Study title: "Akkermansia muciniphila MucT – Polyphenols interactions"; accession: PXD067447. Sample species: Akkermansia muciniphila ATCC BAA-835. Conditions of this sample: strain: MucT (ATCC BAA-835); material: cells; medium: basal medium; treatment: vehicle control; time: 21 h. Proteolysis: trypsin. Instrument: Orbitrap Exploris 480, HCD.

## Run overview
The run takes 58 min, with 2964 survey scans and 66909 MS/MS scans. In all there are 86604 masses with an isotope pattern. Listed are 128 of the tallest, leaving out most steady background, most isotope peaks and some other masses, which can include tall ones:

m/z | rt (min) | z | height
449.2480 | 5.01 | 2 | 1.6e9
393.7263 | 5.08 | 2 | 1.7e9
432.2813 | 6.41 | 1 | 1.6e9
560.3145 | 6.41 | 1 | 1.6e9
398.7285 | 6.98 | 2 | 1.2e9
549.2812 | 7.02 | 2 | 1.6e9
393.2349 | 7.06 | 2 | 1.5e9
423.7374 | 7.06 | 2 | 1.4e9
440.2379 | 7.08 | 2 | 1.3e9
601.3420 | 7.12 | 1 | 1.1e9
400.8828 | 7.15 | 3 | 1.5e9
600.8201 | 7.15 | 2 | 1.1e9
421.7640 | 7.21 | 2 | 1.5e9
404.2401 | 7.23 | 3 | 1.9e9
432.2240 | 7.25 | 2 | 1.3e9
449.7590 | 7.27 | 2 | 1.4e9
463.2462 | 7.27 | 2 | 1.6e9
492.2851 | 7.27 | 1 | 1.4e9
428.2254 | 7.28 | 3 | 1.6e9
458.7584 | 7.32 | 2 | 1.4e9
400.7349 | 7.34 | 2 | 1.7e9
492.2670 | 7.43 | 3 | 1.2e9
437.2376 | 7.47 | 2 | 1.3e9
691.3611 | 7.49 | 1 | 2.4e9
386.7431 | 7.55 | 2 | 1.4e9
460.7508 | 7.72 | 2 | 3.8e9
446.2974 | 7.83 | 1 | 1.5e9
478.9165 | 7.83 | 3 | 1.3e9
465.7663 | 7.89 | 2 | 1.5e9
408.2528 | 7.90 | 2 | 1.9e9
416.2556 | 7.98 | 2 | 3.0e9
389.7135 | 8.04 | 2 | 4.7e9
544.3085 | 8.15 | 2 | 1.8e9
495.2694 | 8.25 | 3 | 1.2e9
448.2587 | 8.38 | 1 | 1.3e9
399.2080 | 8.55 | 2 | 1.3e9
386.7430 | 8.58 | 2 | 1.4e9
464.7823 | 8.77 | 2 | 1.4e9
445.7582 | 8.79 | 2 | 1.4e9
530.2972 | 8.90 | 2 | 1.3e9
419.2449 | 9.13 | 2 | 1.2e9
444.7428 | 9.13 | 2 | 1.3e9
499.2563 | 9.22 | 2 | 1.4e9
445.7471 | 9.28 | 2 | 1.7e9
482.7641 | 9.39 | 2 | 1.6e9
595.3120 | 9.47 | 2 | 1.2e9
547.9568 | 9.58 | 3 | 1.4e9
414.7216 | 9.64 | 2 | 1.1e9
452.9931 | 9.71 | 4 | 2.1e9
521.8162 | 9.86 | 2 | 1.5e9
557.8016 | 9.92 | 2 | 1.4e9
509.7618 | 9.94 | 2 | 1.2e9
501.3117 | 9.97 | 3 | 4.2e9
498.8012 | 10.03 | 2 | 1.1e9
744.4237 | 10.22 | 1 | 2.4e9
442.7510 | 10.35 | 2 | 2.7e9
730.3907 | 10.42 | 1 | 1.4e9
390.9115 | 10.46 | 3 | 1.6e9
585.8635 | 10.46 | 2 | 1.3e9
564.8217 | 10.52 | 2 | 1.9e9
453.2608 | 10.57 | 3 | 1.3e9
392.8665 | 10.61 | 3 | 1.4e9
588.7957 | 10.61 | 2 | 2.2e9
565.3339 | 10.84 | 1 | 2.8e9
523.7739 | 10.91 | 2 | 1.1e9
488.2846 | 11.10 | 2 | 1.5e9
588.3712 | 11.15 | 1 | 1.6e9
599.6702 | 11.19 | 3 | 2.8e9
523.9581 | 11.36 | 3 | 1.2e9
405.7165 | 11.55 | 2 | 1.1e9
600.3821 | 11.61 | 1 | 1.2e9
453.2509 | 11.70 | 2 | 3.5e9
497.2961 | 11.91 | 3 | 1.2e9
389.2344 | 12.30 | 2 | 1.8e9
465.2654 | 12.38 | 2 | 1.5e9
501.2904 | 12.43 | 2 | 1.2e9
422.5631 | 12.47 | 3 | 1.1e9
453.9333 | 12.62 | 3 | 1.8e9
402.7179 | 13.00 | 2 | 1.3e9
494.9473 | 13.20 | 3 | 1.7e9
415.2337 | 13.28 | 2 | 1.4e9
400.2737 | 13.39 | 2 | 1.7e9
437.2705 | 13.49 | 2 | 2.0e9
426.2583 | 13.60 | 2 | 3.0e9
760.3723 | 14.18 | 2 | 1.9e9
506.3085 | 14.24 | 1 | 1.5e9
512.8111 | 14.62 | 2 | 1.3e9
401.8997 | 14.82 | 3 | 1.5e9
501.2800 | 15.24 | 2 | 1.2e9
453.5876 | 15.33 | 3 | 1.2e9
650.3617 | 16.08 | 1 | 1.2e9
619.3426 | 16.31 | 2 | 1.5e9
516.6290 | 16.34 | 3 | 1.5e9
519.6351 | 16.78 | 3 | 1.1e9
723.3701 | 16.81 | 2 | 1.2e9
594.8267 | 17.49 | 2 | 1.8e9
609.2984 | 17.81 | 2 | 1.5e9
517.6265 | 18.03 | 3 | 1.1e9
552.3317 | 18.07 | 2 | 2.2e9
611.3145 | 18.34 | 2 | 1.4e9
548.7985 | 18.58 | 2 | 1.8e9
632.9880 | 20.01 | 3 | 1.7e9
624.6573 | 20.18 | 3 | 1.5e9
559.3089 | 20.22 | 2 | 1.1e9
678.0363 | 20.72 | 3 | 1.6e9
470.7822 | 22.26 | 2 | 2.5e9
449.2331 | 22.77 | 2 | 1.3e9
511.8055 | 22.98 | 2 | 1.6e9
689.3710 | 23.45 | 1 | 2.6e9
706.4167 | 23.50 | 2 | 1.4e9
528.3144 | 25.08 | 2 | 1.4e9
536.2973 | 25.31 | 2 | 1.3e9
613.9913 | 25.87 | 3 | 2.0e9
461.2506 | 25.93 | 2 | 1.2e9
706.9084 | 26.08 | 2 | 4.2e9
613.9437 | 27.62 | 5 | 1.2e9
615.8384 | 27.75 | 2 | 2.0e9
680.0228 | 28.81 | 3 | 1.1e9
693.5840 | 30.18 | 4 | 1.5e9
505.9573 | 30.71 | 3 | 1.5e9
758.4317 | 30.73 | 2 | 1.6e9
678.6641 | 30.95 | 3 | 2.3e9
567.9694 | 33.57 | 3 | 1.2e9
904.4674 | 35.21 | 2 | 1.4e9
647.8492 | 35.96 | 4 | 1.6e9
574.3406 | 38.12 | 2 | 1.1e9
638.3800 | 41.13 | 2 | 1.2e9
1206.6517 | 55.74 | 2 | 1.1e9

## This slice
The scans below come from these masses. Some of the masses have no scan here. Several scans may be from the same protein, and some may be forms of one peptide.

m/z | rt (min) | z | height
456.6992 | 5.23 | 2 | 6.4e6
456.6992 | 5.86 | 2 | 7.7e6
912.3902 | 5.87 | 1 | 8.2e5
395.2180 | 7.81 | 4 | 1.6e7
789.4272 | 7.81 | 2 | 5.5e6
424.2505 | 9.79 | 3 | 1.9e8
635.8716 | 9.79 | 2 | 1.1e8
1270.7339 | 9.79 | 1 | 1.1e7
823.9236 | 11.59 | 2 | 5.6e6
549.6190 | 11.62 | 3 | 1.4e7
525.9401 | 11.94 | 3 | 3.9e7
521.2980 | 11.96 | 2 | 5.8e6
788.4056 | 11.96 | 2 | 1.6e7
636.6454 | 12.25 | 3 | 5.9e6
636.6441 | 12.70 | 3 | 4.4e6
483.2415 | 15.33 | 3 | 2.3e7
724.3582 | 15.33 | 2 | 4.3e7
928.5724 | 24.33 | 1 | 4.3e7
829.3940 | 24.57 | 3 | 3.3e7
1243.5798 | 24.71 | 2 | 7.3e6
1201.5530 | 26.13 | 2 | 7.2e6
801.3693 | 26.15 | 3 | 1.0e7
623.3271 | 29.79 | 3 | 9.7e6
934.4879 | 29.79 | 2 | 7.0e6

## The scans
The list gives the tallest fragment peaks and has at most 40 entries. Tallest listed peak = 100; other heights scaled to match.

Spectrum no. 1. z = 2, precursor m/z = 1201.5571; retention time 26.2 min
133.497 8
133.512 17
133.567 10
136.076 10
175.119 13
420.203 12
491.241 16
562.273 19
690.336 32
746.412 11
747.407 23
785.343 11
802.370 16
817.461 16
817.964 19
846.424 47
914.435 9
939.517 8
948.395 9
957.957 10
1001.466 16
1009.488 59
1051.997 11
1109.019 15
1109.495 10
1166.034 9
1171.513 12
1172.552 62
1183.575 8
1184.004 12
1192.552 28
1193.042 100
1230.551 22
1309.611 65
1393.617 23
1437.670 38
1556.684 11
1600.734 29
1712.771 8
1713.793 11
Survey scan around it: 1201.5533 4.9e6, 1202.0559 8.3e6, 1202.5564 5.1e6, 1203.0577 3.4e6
Ion assignments: [(136.076, "Y immonium"), (175.119, "y1"), (420.203, "y3"), (491.241, "y4"), (562.273, "y5"), (690.336, "y6"), (785.343, "b8-NH3"), (802.370, "b8"), (846.424, "y8"), (914.435, "y15 2+"), (957.957, "y16 2+"), (1001.466, "y17 2+"), (1009.488, "y9"), (1051.997, "y18 2+"), (1109.019, "y19 2+"), (1166.034, "y20 2+"), (1172.552, "y10"), (1192.552, "precursor-H2O 2+"), (1193.042, "precursor-NH3 2+"), (1230.551, "b11"), (1309.611, "y11"), (1393.617, "b12"), (1437.670, "y12"), (1556.684, "b13"), (1600.734, "y13"), (1712.771, "b15")]
Best hit: ANNTSSNLYQHYYGVQAAMNR
Certainty: 99%

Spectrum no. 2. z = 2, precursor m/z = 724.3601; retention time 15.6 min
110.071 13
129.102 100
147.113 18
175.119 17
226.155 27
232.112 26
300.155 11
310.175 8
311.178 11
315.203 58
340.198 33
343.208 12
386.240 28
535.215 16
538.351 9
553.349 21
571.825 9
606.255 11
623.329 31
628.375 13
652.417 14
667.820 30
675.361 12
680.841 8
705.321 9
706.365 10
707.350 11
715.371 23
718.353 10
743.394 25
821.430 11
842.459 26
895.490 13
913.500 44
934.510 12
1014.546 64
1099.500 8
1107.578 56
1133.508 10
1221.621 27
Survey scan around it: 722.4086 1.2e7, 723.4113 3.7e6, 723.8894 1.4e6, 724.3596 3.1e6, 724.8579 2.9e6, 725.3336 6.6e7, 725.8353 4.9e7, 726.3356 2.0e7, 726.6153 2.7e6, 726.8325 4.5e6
Ion assignments: [(129.102, "y1-H2O"), (147.113, "y1"), (232.112, "CK internal"), (315.203, "y3"), (386.240, "y4"), (535.215, "b5"), (571.825, "y11 2+"), (606.255, "b6"), (623.329, "y12 2+"), (680.841, "y13 2+"), (705.321, "b7"), (743.394, "y7"), (842.459, "y8"), (895.490, "y9-H2O"), (913.500, "y9"), (1014.546, "y10"), (1133.508, "b11")]
Best hit: SDCKTAVDLEAPAK
Certainty: 99%

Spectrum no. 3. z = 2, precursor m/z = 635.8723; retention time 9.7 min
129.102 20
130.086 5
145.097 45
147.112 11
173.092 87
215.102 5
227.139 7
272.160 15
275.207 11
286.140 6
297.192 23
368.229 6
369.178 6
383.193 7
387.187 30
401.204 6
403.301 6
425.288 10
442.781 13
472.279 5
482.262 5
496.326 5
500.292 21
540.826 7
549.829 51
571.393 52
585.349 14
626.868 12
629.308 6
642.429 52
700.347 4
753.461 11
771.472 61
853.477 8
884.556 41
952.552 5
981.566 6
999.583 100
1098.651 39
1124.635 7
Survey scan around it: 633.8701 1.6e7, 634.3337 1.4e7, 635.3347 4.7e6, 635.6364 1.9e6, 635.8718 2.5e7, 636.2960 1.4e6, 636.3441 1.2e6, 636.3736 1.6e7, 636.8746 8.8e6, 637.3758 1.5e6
Ion assignments: [(129.102, "y1-H2O"), (130.086, "y1-NH3"), (145.097, "a2"), (147.112, "y1"), (173.092, "b2"), (215.102, "VD internal"), (272.160, "b3"), (275.207, "y2"), (286.140, "AVD internal"), (297.192, "PAK internal"), (368.229, "APAK internal"), (369.178, "b4-H2O"), (387.187, "b4"), (403.301, "y3"), (425.288, "PAKK internal"), (442.781, "y8 2+"), (482.262, "b5-H2O"), (500.292, "y9 2+"), (540.826, "y10-H2O 2+"), (549.829, "y10 2+"), (571.393, "y5"), (585.349, "y11 2+"), (626.868, "precursor-H2O 2+"), (629.308, "b6"), (642.429, "y6"), (700.347, "b7"), (753.461, "y7-H2O"), (771.472, "y7"), (884.556, "y8"), (981.566, "y9-H2O"), (999.583, "y9"), (1098.651, "y10"), (1124.635, "b11")]
Best hit: TAVDLEAPAKKK
Certainty: 99%

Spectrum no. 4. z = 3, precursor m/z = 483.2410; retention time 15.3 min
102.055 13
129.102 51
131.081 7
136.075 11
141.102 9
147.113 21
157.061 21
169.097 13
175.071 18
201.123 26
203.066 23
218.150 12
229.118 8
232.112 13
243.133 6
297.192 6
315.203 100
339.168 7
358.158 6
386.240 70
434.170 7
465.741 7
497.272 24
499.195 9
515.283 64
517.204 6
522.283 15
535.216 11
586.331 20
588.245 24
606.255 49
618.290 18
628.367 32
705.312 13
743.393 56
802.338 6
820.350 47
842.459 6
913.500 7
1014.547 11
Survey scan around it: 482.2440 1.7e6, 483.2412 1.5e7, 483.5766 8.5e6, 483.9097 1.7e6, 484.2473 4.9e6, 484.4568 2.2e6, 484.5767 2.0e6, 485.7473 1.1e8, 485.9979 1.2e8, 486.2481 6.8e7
The same neutral mass as scan 2, at another charge and at about the same time. Shared peaks include scan 2's b6, y1, y3, y4, y7, y8, y9 and y10.
Ion assignments: [(102.055, "E immonium"), (129.102, "y1-H2O"), (141.102, "AP-CO internal"), (147.113, "y1"), (169.097, "AP internal"), (175.071, "a2"), (201.123, "y2-NH3"), (203.066, "b2"), (218.150, "y2"), (229.118, "DL internal"), (232.112, "CK internal"), (243.133, "LE internal"), (297.192, "y3-H2O"), (315.203, "y3"), (358.158, "DLE internal"), (386.240, "y4"), (434.170, "b4"), (497.272, "y5-H2O"), (515.283, "y5"), (517.204, "b5-H2O"), (535.216, "b5"), (588.245, "b6-H2O"), (606.255, "b6"), (628.367, "y6"), (743.393, "y7"), (802.338, "b8-H2O"), (820.350, "b8"), (842.459, "y8"), (913.500, "y9"), (1014.547, "y10")]
Best hit: SDCKTAVDLEAPAK
Certainty: 99%

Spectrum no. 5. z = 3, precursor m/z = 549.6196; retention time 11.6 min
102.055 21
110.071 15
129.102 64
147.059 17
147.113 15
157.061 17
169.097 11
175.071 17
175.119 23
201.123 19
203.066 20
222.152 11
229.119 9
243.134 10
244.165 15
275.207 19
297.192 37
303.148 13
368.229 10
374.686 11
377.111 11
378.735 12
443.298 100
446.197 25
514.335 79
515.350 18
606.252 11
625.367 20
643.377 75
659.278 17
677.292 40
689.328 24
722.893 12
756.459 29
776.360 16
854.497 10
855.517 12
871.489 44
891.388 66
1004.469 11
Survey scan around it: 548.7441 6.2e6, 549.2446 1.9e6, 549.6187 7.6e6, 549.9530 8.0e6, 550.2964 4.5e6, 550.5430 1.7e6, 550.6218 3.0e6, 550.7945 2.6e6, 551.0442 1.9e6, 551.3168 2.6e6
Relative to scan 2, this peptide measures about 199.13 Da heavier. The peaks in common include scan 2's y1. Shifted by that mass, divided by the ion's charge: scan 2's y3 to 514.335 (y5 here), y12 2+ to 722.893 (y13 2+ here).
Ion assignments: [(102.055, "E immonium"), (129.102, "y1-H2O"), (147.113, "y1"), (169.097, "AP internal"), (175.071, "a2"), (201.123, "DL-CO internal"), (203.066, "b2"), (222.152, "y4 2+"), (229.119, "DL internal"), (243.134, "LE internal"), (275.207, "y2"), (297.192, "PAK internal"), (303.148, "C[Propionamide]K internal"), (368.229, "APAK internal"), (377.111, "b3"), (378.735, "y7 2+"), (443.298, "y4"), (446.197, "b8 2+"), (514.335, "y5"), (606.252, "b5"), (625.367, "y6-H2O"), (643.377, "y6"), (659.278, "b6-H2O"), (677.292, "b6"), (722.893, "y13 2+"), (756.459, "y7"), (776.360, "b7"), (871.489, "y8"), (891.388, "b8"), (1004.469, "b9")]
Best hit: SDC[Propionamide]KTAVDLEAPAKK
Certainty: 90%

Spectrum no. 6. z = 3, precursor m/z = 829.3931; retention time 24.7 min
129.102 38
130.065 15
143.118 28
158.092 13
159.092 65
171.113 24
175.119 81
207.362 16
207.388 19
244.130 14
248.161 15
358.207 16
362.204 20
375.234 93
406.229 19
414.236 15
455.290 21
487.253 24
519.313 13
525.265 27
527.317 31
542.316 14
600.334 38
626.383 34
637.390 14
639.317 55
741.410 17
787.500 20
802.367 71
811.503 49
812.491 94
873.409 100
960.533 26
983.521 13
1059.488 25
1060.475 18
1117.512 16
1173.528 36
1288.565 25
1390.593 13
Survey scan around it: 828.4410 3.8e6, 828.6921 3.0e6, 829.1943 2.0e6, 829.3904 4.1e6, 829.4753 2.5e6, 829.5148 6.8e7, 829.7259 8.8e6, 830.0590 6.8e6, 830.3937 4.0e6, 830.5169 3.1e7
Ion assignments: [(129.102, "y1-H2O"), (143.118, "a2"), (159.092, "W immonium"), (171.113, "b2"), (244.130, "DK internal"), (248.161, "y2"), (362.204, "y3"), (414.236, "b4"), (525.265, "y4"), (527.317, "b5"), (626.383, "b6"), (639.317, "y5"), (741.410, "b7"), (802.367, "y6"), (873.409, "y7"), (983.521, "b9"), (1059.488, "y8"), (1173.528, "y10"), (1288.565, "y11")]
Best hit: AVDKIVDNQNTDGGWAYNYNTK
Certainty: 99%

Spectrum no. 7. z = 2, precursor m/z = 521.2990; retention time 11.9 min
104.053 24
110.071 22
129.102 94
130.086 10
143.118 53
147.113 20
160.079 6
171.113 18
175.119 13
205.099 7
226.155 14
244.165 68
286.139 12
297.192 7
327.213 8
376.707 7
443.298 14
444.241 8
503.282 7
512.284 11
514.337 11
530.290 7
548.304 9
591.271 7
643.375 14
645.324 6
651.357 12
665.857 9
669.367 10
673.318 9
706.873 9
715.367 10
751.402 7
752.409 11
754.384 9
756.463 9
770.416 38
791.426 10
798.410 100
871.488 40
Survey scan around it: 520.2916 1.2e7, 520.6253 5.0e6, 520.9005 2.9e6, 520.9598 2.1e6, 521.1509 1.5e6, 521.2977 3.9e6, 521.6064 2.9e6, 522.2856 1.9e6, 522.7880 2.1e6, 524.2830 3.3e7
Compared with scan 5, this peptide measures about 605.25 Da lighter. Shared peaks include scan 5's y1, y4, y5, y6, y7 and y8. Moved by the same mass: that scan's b8 to 286.139 (b3 here).
Ion assignments: [(129.102, "y1-H2O"), (130.086, "y1-NH3"), (143.118, "a2"), (147.113, "y1"), (171.113, "b2"), (286.139, "b3"), (297.192, "PAK internal"), (443.298, "y4"), (514.337, "y5"), (643.375, "y6"), (756.463, "y7"), (871.488, "y8")]
Best hit: AVDLEAPAKK
Certainty: 99%

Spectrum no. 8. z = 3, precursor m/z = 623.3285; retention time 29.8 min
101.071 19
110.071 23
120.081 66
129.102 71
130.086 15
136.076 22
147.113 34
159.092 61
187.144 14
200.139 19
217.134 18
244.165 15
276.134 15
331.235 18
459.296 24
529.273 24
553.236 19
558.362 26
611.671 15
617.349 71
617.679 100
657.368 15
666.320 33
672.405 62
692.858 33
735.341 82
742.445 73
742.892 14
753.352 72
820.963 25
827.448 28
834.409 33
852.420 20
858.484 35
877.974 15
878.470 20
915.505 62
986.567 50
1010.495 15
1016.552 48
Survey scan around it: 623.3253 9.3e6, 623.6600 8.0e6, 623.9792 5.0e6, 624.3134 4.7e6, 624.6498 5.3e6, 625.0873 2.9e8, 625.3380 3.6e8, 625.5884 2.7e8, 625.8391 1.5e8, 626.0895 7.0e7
Ion assignments: [(101.071, "a2"), (110.071, "H immonium"), (129.102, "y1-H2O"), (130.086, "y1-NH3"), (147.113, "y1"), (159.092, "W immonium"), (331.235, "y3"), (459.296, "y4"), (553.236, "b6"), (558.362, "y5"), (666.320, "b7"), (672.405, "y6"), (735.341, "b8-H2O"), (753.352, "b8"), (834.409, "b9-H2O"), (852.420, "b9"), (858.484, "y7"), (915.505, "y8"), (1010.495, "b11"), (1016.552, "y9")]
Best hit: AGAHTDLSVTGWNVQALK
Certainty: 99%

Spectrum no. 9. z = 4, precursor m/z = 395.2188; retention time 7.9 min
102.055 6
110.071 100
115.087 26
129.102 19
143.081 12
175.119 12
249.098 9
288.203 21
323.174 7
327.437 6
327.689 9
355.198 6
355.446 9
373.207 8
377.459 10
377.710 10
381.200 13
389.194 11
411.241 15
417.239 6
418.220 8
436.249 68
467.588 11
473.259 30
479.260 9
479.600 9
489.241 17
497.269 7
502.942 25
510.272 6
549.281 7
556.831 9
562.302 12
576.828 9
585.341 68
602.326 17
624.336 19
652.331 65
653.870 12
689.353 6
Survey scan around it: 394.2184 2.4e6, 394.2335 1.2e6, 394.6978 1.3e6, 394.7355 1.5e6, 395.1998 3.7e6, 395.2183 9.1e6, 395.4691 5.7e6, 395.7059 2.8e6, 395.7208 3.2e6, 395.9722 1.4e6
Ion assignments: [(102.055, "E immonium"), (110.071, "H immonium"), (115.087, "a2"), (143.081, "b2"), (175.119, "y1"), (288.203, "y2"), (327.437, "y12 4+"), (377.459, "y14 4+"), (377.710, "y14 4+ 13C"), (436.249, "y12 3+"), (479.260, "y13 3+"), (502.942, "y14 3+"), (556.831, "y10 2+"), (576.828, "y11-NH3 2+"), (585.341, "y11 2+"), (653.870, "y12 2+")]
Best hit: AAEHGGIRPSKGEIR
Certainty: 90%

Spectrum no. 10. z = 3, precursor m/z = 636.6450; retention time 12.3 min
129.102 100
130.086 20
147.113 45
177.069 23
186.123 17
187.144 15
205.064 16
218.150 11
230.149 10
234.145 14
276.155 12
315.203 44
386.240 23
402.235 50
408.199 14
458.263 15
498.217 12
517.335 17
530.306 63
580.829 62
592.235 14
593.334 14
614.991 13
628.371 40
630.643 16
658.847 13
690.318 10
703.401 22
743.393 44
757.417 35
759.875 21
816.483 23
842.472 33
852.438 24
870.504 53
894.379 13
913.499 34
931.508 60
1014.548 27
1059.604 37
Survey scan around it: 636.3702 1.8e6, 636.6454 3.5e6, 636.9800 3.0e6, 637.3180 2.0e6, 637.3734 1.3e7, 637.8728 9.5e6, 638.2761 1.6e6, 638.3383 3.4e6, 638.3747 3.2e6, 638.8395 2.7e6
Relative to scan 2, the neutral mass is about 460.21 Da heavier. Shared peaks include that scan's y1, y3, y4, y7, y9 and y10.
Ion assignments: [(129.102, "y1-H2O"), (130.086, "y1-NH3"), (147.113, "y1"), (177.069, "a2"), (186.123, "GK internal"), (205.064, "b2"), (218.150, "y2"), (230.149, "KT internal"), (315.203, "y3"), (386.240, "y4"), (498.217, "b9 2+"), (592.235, "b6"), (628.371, "y6"), (630.643, "precursor-H2O 3+"), (658.847, "y12 2+"), (743.393, "y7"), (759.875, "y14 2+"), (852.438, "y16 2+"), (894.379, "b8"), (913.499, "y9"), (1014.548, "y10")]
Best hit: TCGKSDC[Propionamide]KTAVDLEAPAK
Certainty: 75%

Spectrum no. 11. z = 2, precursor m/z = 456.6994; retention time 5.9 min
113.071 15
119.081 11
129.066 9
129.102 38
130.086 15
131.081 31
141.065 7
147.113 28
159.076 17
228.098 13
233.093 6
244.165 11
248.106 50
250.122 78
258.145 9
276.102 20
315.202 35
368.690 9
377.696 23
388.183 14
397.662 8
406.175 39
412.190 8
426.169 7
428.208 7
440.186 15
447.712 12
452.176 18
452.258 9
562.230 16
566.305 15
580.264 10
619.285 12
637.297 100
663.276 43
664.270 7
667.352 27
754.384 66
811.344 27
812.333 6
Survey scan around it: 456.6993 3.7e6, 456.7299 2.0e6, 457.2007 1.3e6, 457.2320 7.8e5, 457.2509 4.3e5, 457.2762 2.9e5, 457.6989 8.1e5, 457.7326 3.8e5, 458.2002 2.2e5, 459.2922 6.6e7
Ion assignments: [(129.102, "y1-H2O"), (130.086, "y1-NH3"), (147.113, "y1"), (233.093, "y2-NH3"), (248.106, "a2"), (250.122, "y2"), (276.102, "b2"), (388.183, "GKSD internal"), (397.662, "y7-NH3 2+"), (406.175, "y7 2+"), (452.176, "y4"), (619.285, "y6-H2O"), (637.297, "y6"), (663.276, "b6"), (811.344, "y7")]
Best hit: TC[Propionamide]GKSDCK
Certainty: 90%

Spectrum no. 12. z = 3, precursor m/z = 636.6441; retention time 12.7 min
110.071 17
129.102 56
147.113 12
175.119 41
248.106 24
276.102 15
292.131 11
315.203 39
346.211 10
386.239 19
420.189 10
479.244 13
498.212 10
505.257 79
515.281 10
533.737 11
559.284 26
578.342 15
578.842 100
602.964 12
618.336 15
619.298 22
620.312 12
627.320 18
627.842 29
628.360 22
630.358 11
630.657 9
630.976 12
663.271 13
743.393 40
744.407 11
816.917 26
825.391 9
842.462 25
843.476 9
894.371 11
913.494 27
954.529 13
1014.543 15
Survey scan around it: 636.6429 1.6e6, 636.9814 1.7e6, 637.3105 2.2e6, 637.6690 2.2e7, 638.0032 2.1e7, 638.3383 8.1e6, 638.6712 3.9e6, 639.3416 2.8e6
Compared with scan 11, the neutral mass is about 995.53 Da heavier. The peaks in common include scan 11's b2, b6 and y1.
Ion assignments: [(129.102, "y1-H2O"), (147.113, "y1"), (248.106, "a2"), (276.102, "b2"), (315.203, "y3"), (386.239, "y4"), (498.212, "b9 2+"), (515.281, "y5"), (533.737, "b10 2+"), (602.964, "y17 3+"), (628.360, "y6"), (630.976, "precursor-NH3 3+"), (663.271, "b6"), (743.393, "y7"), (816.917, "y16 2+"), (842.462, "y8"), (894.371, "b8"), (913.494, "y9"), (1014.543, "y10")]
Best hit: TC[Propionamide]GKSDCKTAVDLEAPAK
Certainty: 75%

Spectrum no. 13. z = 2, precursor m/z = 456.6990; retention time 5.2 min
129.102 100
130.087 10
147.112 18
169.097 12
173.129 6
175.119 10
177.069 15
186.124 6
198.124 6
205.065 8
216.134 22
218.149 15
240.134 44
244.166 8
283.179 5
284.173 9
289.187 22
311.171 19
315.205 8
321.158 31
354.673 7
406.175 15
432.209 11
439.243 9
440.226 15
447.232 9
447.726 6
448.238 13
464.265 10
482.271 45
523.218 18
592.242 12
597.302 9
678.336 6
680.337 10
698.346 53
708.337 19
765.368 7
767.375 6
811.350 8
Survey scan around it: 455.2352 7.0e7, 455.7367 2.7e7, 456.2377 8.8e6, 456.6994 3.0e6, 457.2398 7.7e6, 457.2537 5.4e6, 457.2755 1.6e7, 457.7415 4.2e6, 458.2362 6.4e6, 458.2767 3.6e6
The same precursor as scan 11. A modification may sit on another residue here, which would move the fragments between the two sites. Shared peaks include scan 11's y1, y7 and y7 2+.
Ion assignments: [(129.102, "y1-H2O"), (130.087, "y1-NH3"), (147.112, "y1"), (177.069, "a2"), (205.065, "b2"), (321.158, "y2"), (354.673, "y6 2+"), (406.175, "y7 2+"), (523.218, "y4"), (592.242, "b6"), (708.337, "y6"), (811.350, "y7")]
Best hit: TCGKSDC[Propionamide]K
Certainty: 75%

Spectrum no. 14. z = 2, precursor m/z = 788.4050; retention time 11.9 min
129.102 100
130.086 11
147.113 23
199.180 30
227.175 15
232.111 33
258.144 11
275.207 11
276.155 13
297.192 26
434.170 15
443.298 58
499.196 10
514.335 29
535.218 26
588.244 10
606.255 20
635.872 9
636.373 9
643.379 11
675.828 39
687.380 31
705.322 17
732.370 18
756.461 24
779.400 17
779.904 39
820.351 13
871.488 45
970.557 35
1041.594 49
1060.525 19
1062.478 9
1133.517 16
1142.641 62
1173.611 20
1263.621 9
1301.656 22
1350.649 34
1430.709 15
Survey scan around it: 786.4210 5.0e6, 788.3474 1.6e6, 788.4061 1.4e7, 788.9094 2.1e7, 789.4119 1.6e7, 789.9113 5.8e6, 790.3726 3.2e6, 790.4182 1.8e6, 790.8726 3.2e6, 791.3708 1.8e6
Relative to scan 5, this peptide measures about 71.04 Da lighter. The peaks in common include scan 5's y1, y2, y4, y5, y6, y7 and y8. Shifted by that mass, divided by the ion's charge: that scan's b5 to 535.218, b6 to 606.255, b7 to 705.322, b8 to 820.351, y13 2+ to 687.380.
Ion assignments: [(129.102, "y1-H2O"), (130.086, "y1-NH3"), (147.113, "y1"), (232.111, "CK internal"), (275.207, "y2"), (297.192, "PAK internal"), (434.170, "b4"), (443.298, "y4"), (514.335, "y5"), (535.218, "b5"), (588.244, "b6-H2O"), (606.255, "b6"), (635.872, "y12 2+"), (636.373, "y12 2+ 13C"), (643.379, "y6"), (687.380, "y13 2+"), (705.322, "b7"), (756.461, "y7"), (779.400, "precursor-H2O 2+"), (820.351, "b8"), (871.488, "y8"), (970.557, "y9"), (1041.594, "y10"), (1062.478, "b10"), (1133.517, "b11"), (1142.641, "y11")]
Best hit: SDCKTAVDLEAPAKK
Certainty: 99%

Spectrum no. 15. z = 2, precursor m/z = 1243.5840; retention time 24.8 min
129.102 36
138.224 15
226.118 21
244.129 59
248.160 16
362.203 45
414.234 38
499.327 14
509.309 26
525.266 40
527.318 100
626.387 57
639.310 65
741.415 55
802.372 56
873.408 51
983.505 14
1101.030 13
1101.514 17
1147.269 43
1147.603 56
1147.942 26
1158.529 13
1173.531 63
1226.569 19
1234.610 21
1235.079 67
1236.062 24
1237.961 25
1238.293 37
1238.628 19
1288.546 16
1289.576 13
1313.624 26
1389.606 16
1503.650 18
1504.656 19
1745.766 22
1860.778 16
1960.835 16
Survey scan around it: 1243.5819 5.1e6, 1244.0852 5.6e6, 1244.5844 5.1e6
Same neutral mass as scan 6, in a different charge state and at about the same time. The peaks in common include that scan's b7, y2, y3, y4, y5, y6, y7 and y10.
Ion assignments: [(129.102, "y1-H2O"), (244.129, "DK internal"), (248.160, "y2"), (362.203, "y3"), (414.234, "b4"), (499.327, "a5"), (509.309, "b5-H2O"), (525.266, "y4"), (527.318, "b5"), (626.387, "b6"), (639.310, "y5"), (741.415, "b7"), (802.372, "y6"), (873.408, "y7"), (1158.529, "y20 2+"), (1173.531, "y10"), (1235.079, "precursor-NH3 2+"), (1313.624, "b12"), (1389.606, "y12"), (1503.650, "y13"), (1504.656, "y13 13C"), (1860.778, "y16")]
Best hit: AVDKIVDNQNTDGGWAYNYNTK
Certainty: 99%

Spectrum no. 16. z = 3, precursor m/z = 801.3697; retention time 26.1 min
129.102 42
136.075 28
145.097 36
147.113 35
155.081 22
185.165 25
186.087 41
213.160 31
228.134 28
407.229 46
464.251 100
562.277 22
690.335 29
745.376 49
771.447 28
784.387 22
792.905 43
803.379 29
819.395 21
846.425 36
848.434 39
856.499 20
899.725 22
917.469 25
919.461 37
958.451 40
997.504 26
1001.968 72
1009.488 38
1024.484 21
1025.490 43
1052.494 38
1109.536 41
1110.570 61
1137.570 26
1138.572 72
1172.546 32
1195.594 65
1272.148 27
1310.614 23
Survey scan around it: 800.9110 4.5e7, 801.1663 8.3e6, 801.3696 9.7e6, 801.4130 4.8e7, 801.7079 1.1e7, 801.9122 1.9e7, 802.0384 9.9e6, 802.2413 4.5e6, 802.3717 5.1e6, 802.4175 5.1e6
Same neutral mass as scan 1, in a different charge state and at about the same time. Shared peaks include that scan's y5, y6, y8, y9 and y10.
Ion assignments: [(136.075, "Y immonium"), (186.087, "b2"), (562.277, "y5"), (690.335, "y6"), (846.425, "y8"), (1009.488, "y9"), (1172.546, "y10")]
Best hit: ANNTSSNLYQHYYGVQAAMNR
Certainty: 90%
Looks chimeric with: GYRVEFNSAIGPYK (2+, m/z 800.92): y1 147.113, y3 407.229, y4 464.251, b9 1024.484, b10 1137.570

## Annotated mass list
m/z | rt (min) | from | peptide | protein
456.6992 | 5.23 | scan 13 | TCGKSDC[Propionamide]K (uncertain) | Molecular chaperone DnaK (A0AAX0WNB7), if the peptide is right
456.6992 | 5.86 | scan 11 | TC[Propionamide]GKSDCK | Molecular chaperone DnaK (A0AAX0WNB7)
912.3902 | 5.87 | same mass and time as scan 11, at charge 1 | TC[Propionamide]GKSDCK | Molecular chaperone DnaK (A0AAX0WNB7)
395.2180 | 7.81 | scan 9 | AAEHGGIRPSKGEIR | Terpene cyclase/mutase family protein (B2UR65)
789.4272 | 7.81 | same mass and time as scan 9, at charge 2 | AAEHGGIRPSKGEIR | Terpene cyclase/mutase family protein (B2UR65)
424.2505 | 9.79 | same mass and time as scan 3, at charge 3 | TAVDLEAPAKKK | Molecular chaperone DnaK (A0AAX0WNB7)
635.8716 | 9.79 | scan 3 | TAVDLEAPAKKK | Molecular chaperone DnaK (A0AAX0WNB7)
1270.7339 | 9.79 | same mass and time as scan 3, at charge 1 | TAVDLEAPAKKK | Molecular chaperone DnaK (A0AAX0WNB7)
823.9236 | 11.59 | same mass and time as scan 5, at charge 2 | SDC[Propionamide]KTAVDLEAPAKK | Molecular chaperone DnaK (A0AAX0WNB7)
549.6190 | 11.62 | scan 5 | SDC[Propionamide]KTAVDLEAPAKK | Molecular chaperone DnaK (A0AAX0WNB7)
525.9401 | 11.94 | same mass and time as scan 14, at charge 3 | SDCKTAVDLEAPAKK | Molecular chaperone DnaK (A0AAX0WNB7)
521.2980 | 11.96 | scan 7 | AVDLEAPAKK | Molecular chaperone DnaK (A0AAX0WNB7)
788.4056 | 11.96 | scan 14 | SDCKTAVDLEAPAKK | Molecular chaperone DnaK (A0AAX0WNB7)
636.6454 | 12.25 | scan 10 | TCGKSDC[Propionamide]KTAVDLEAPAK (uncertain) | Molecular chaperone DnaK (A0AAX0WNB7), if the peptide is right
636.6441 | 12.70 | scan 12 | TC[Propionamide]GKSDCKTAVDLEAPAK (uncertain) | Molecular chaperone DnaK (A0AAX0WNB7), if the peptide is right
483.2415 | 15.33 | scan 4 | SDCKTAVDLEAPAK | Molecular chaperone DnaK (A0AAX0WNB7)
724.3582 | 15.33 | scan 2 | SDCKTAVDLEAPAK | Molecular chaperone DnaK (A0AAX0WNB7)
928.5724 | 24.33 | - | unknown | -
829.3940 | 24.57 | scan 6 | AVDKIVDNQNTDGGWAYNYNTK | Terpene cyclase/mutase family protein (B2UR65)
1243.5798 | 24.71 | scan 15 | AVDKIVDNQNTDGGWAYNYNTK | Terpene cyclase/mutase family protein (B2UR65)
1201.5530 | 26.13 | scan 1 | ANNTSSNLYQHYYGVQAAMNR | Terpene cyclase/mutase family protein (B2UR65)
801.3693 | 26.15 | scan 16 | ANNTSSNLYQHYYGVQAAMNR | Terpene cyclase/mutase family protein (B2UR65)
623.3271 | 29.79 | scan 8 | AGAHTDLSVTGWNVQALK | Terpene cyclase/mutase family protein (B2UR65)
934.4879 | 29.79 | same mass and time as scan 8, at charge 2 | AGAHTDLSVTGWNVQALK | Terpene cyclase/mutase family protein (B2UR65)

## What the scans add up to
- Scans 1, 6, 8, 9, 15 and 16: 4 peptides of Terpene cyclase/mutase family protein (Amuc_1124, B2UR65). These scans cover residues 283-337 and 411-431 of its 507 residues.
- Scans 2, 3, 4, 5, 7, 11 and 14: 5 peptides of Molecular chaperone DnaK (CXT95_01490, A0AAX0WNB7). These scans cover residues 23-42 of its 274 residues. Scans 10, 12 and 13 may belong here too.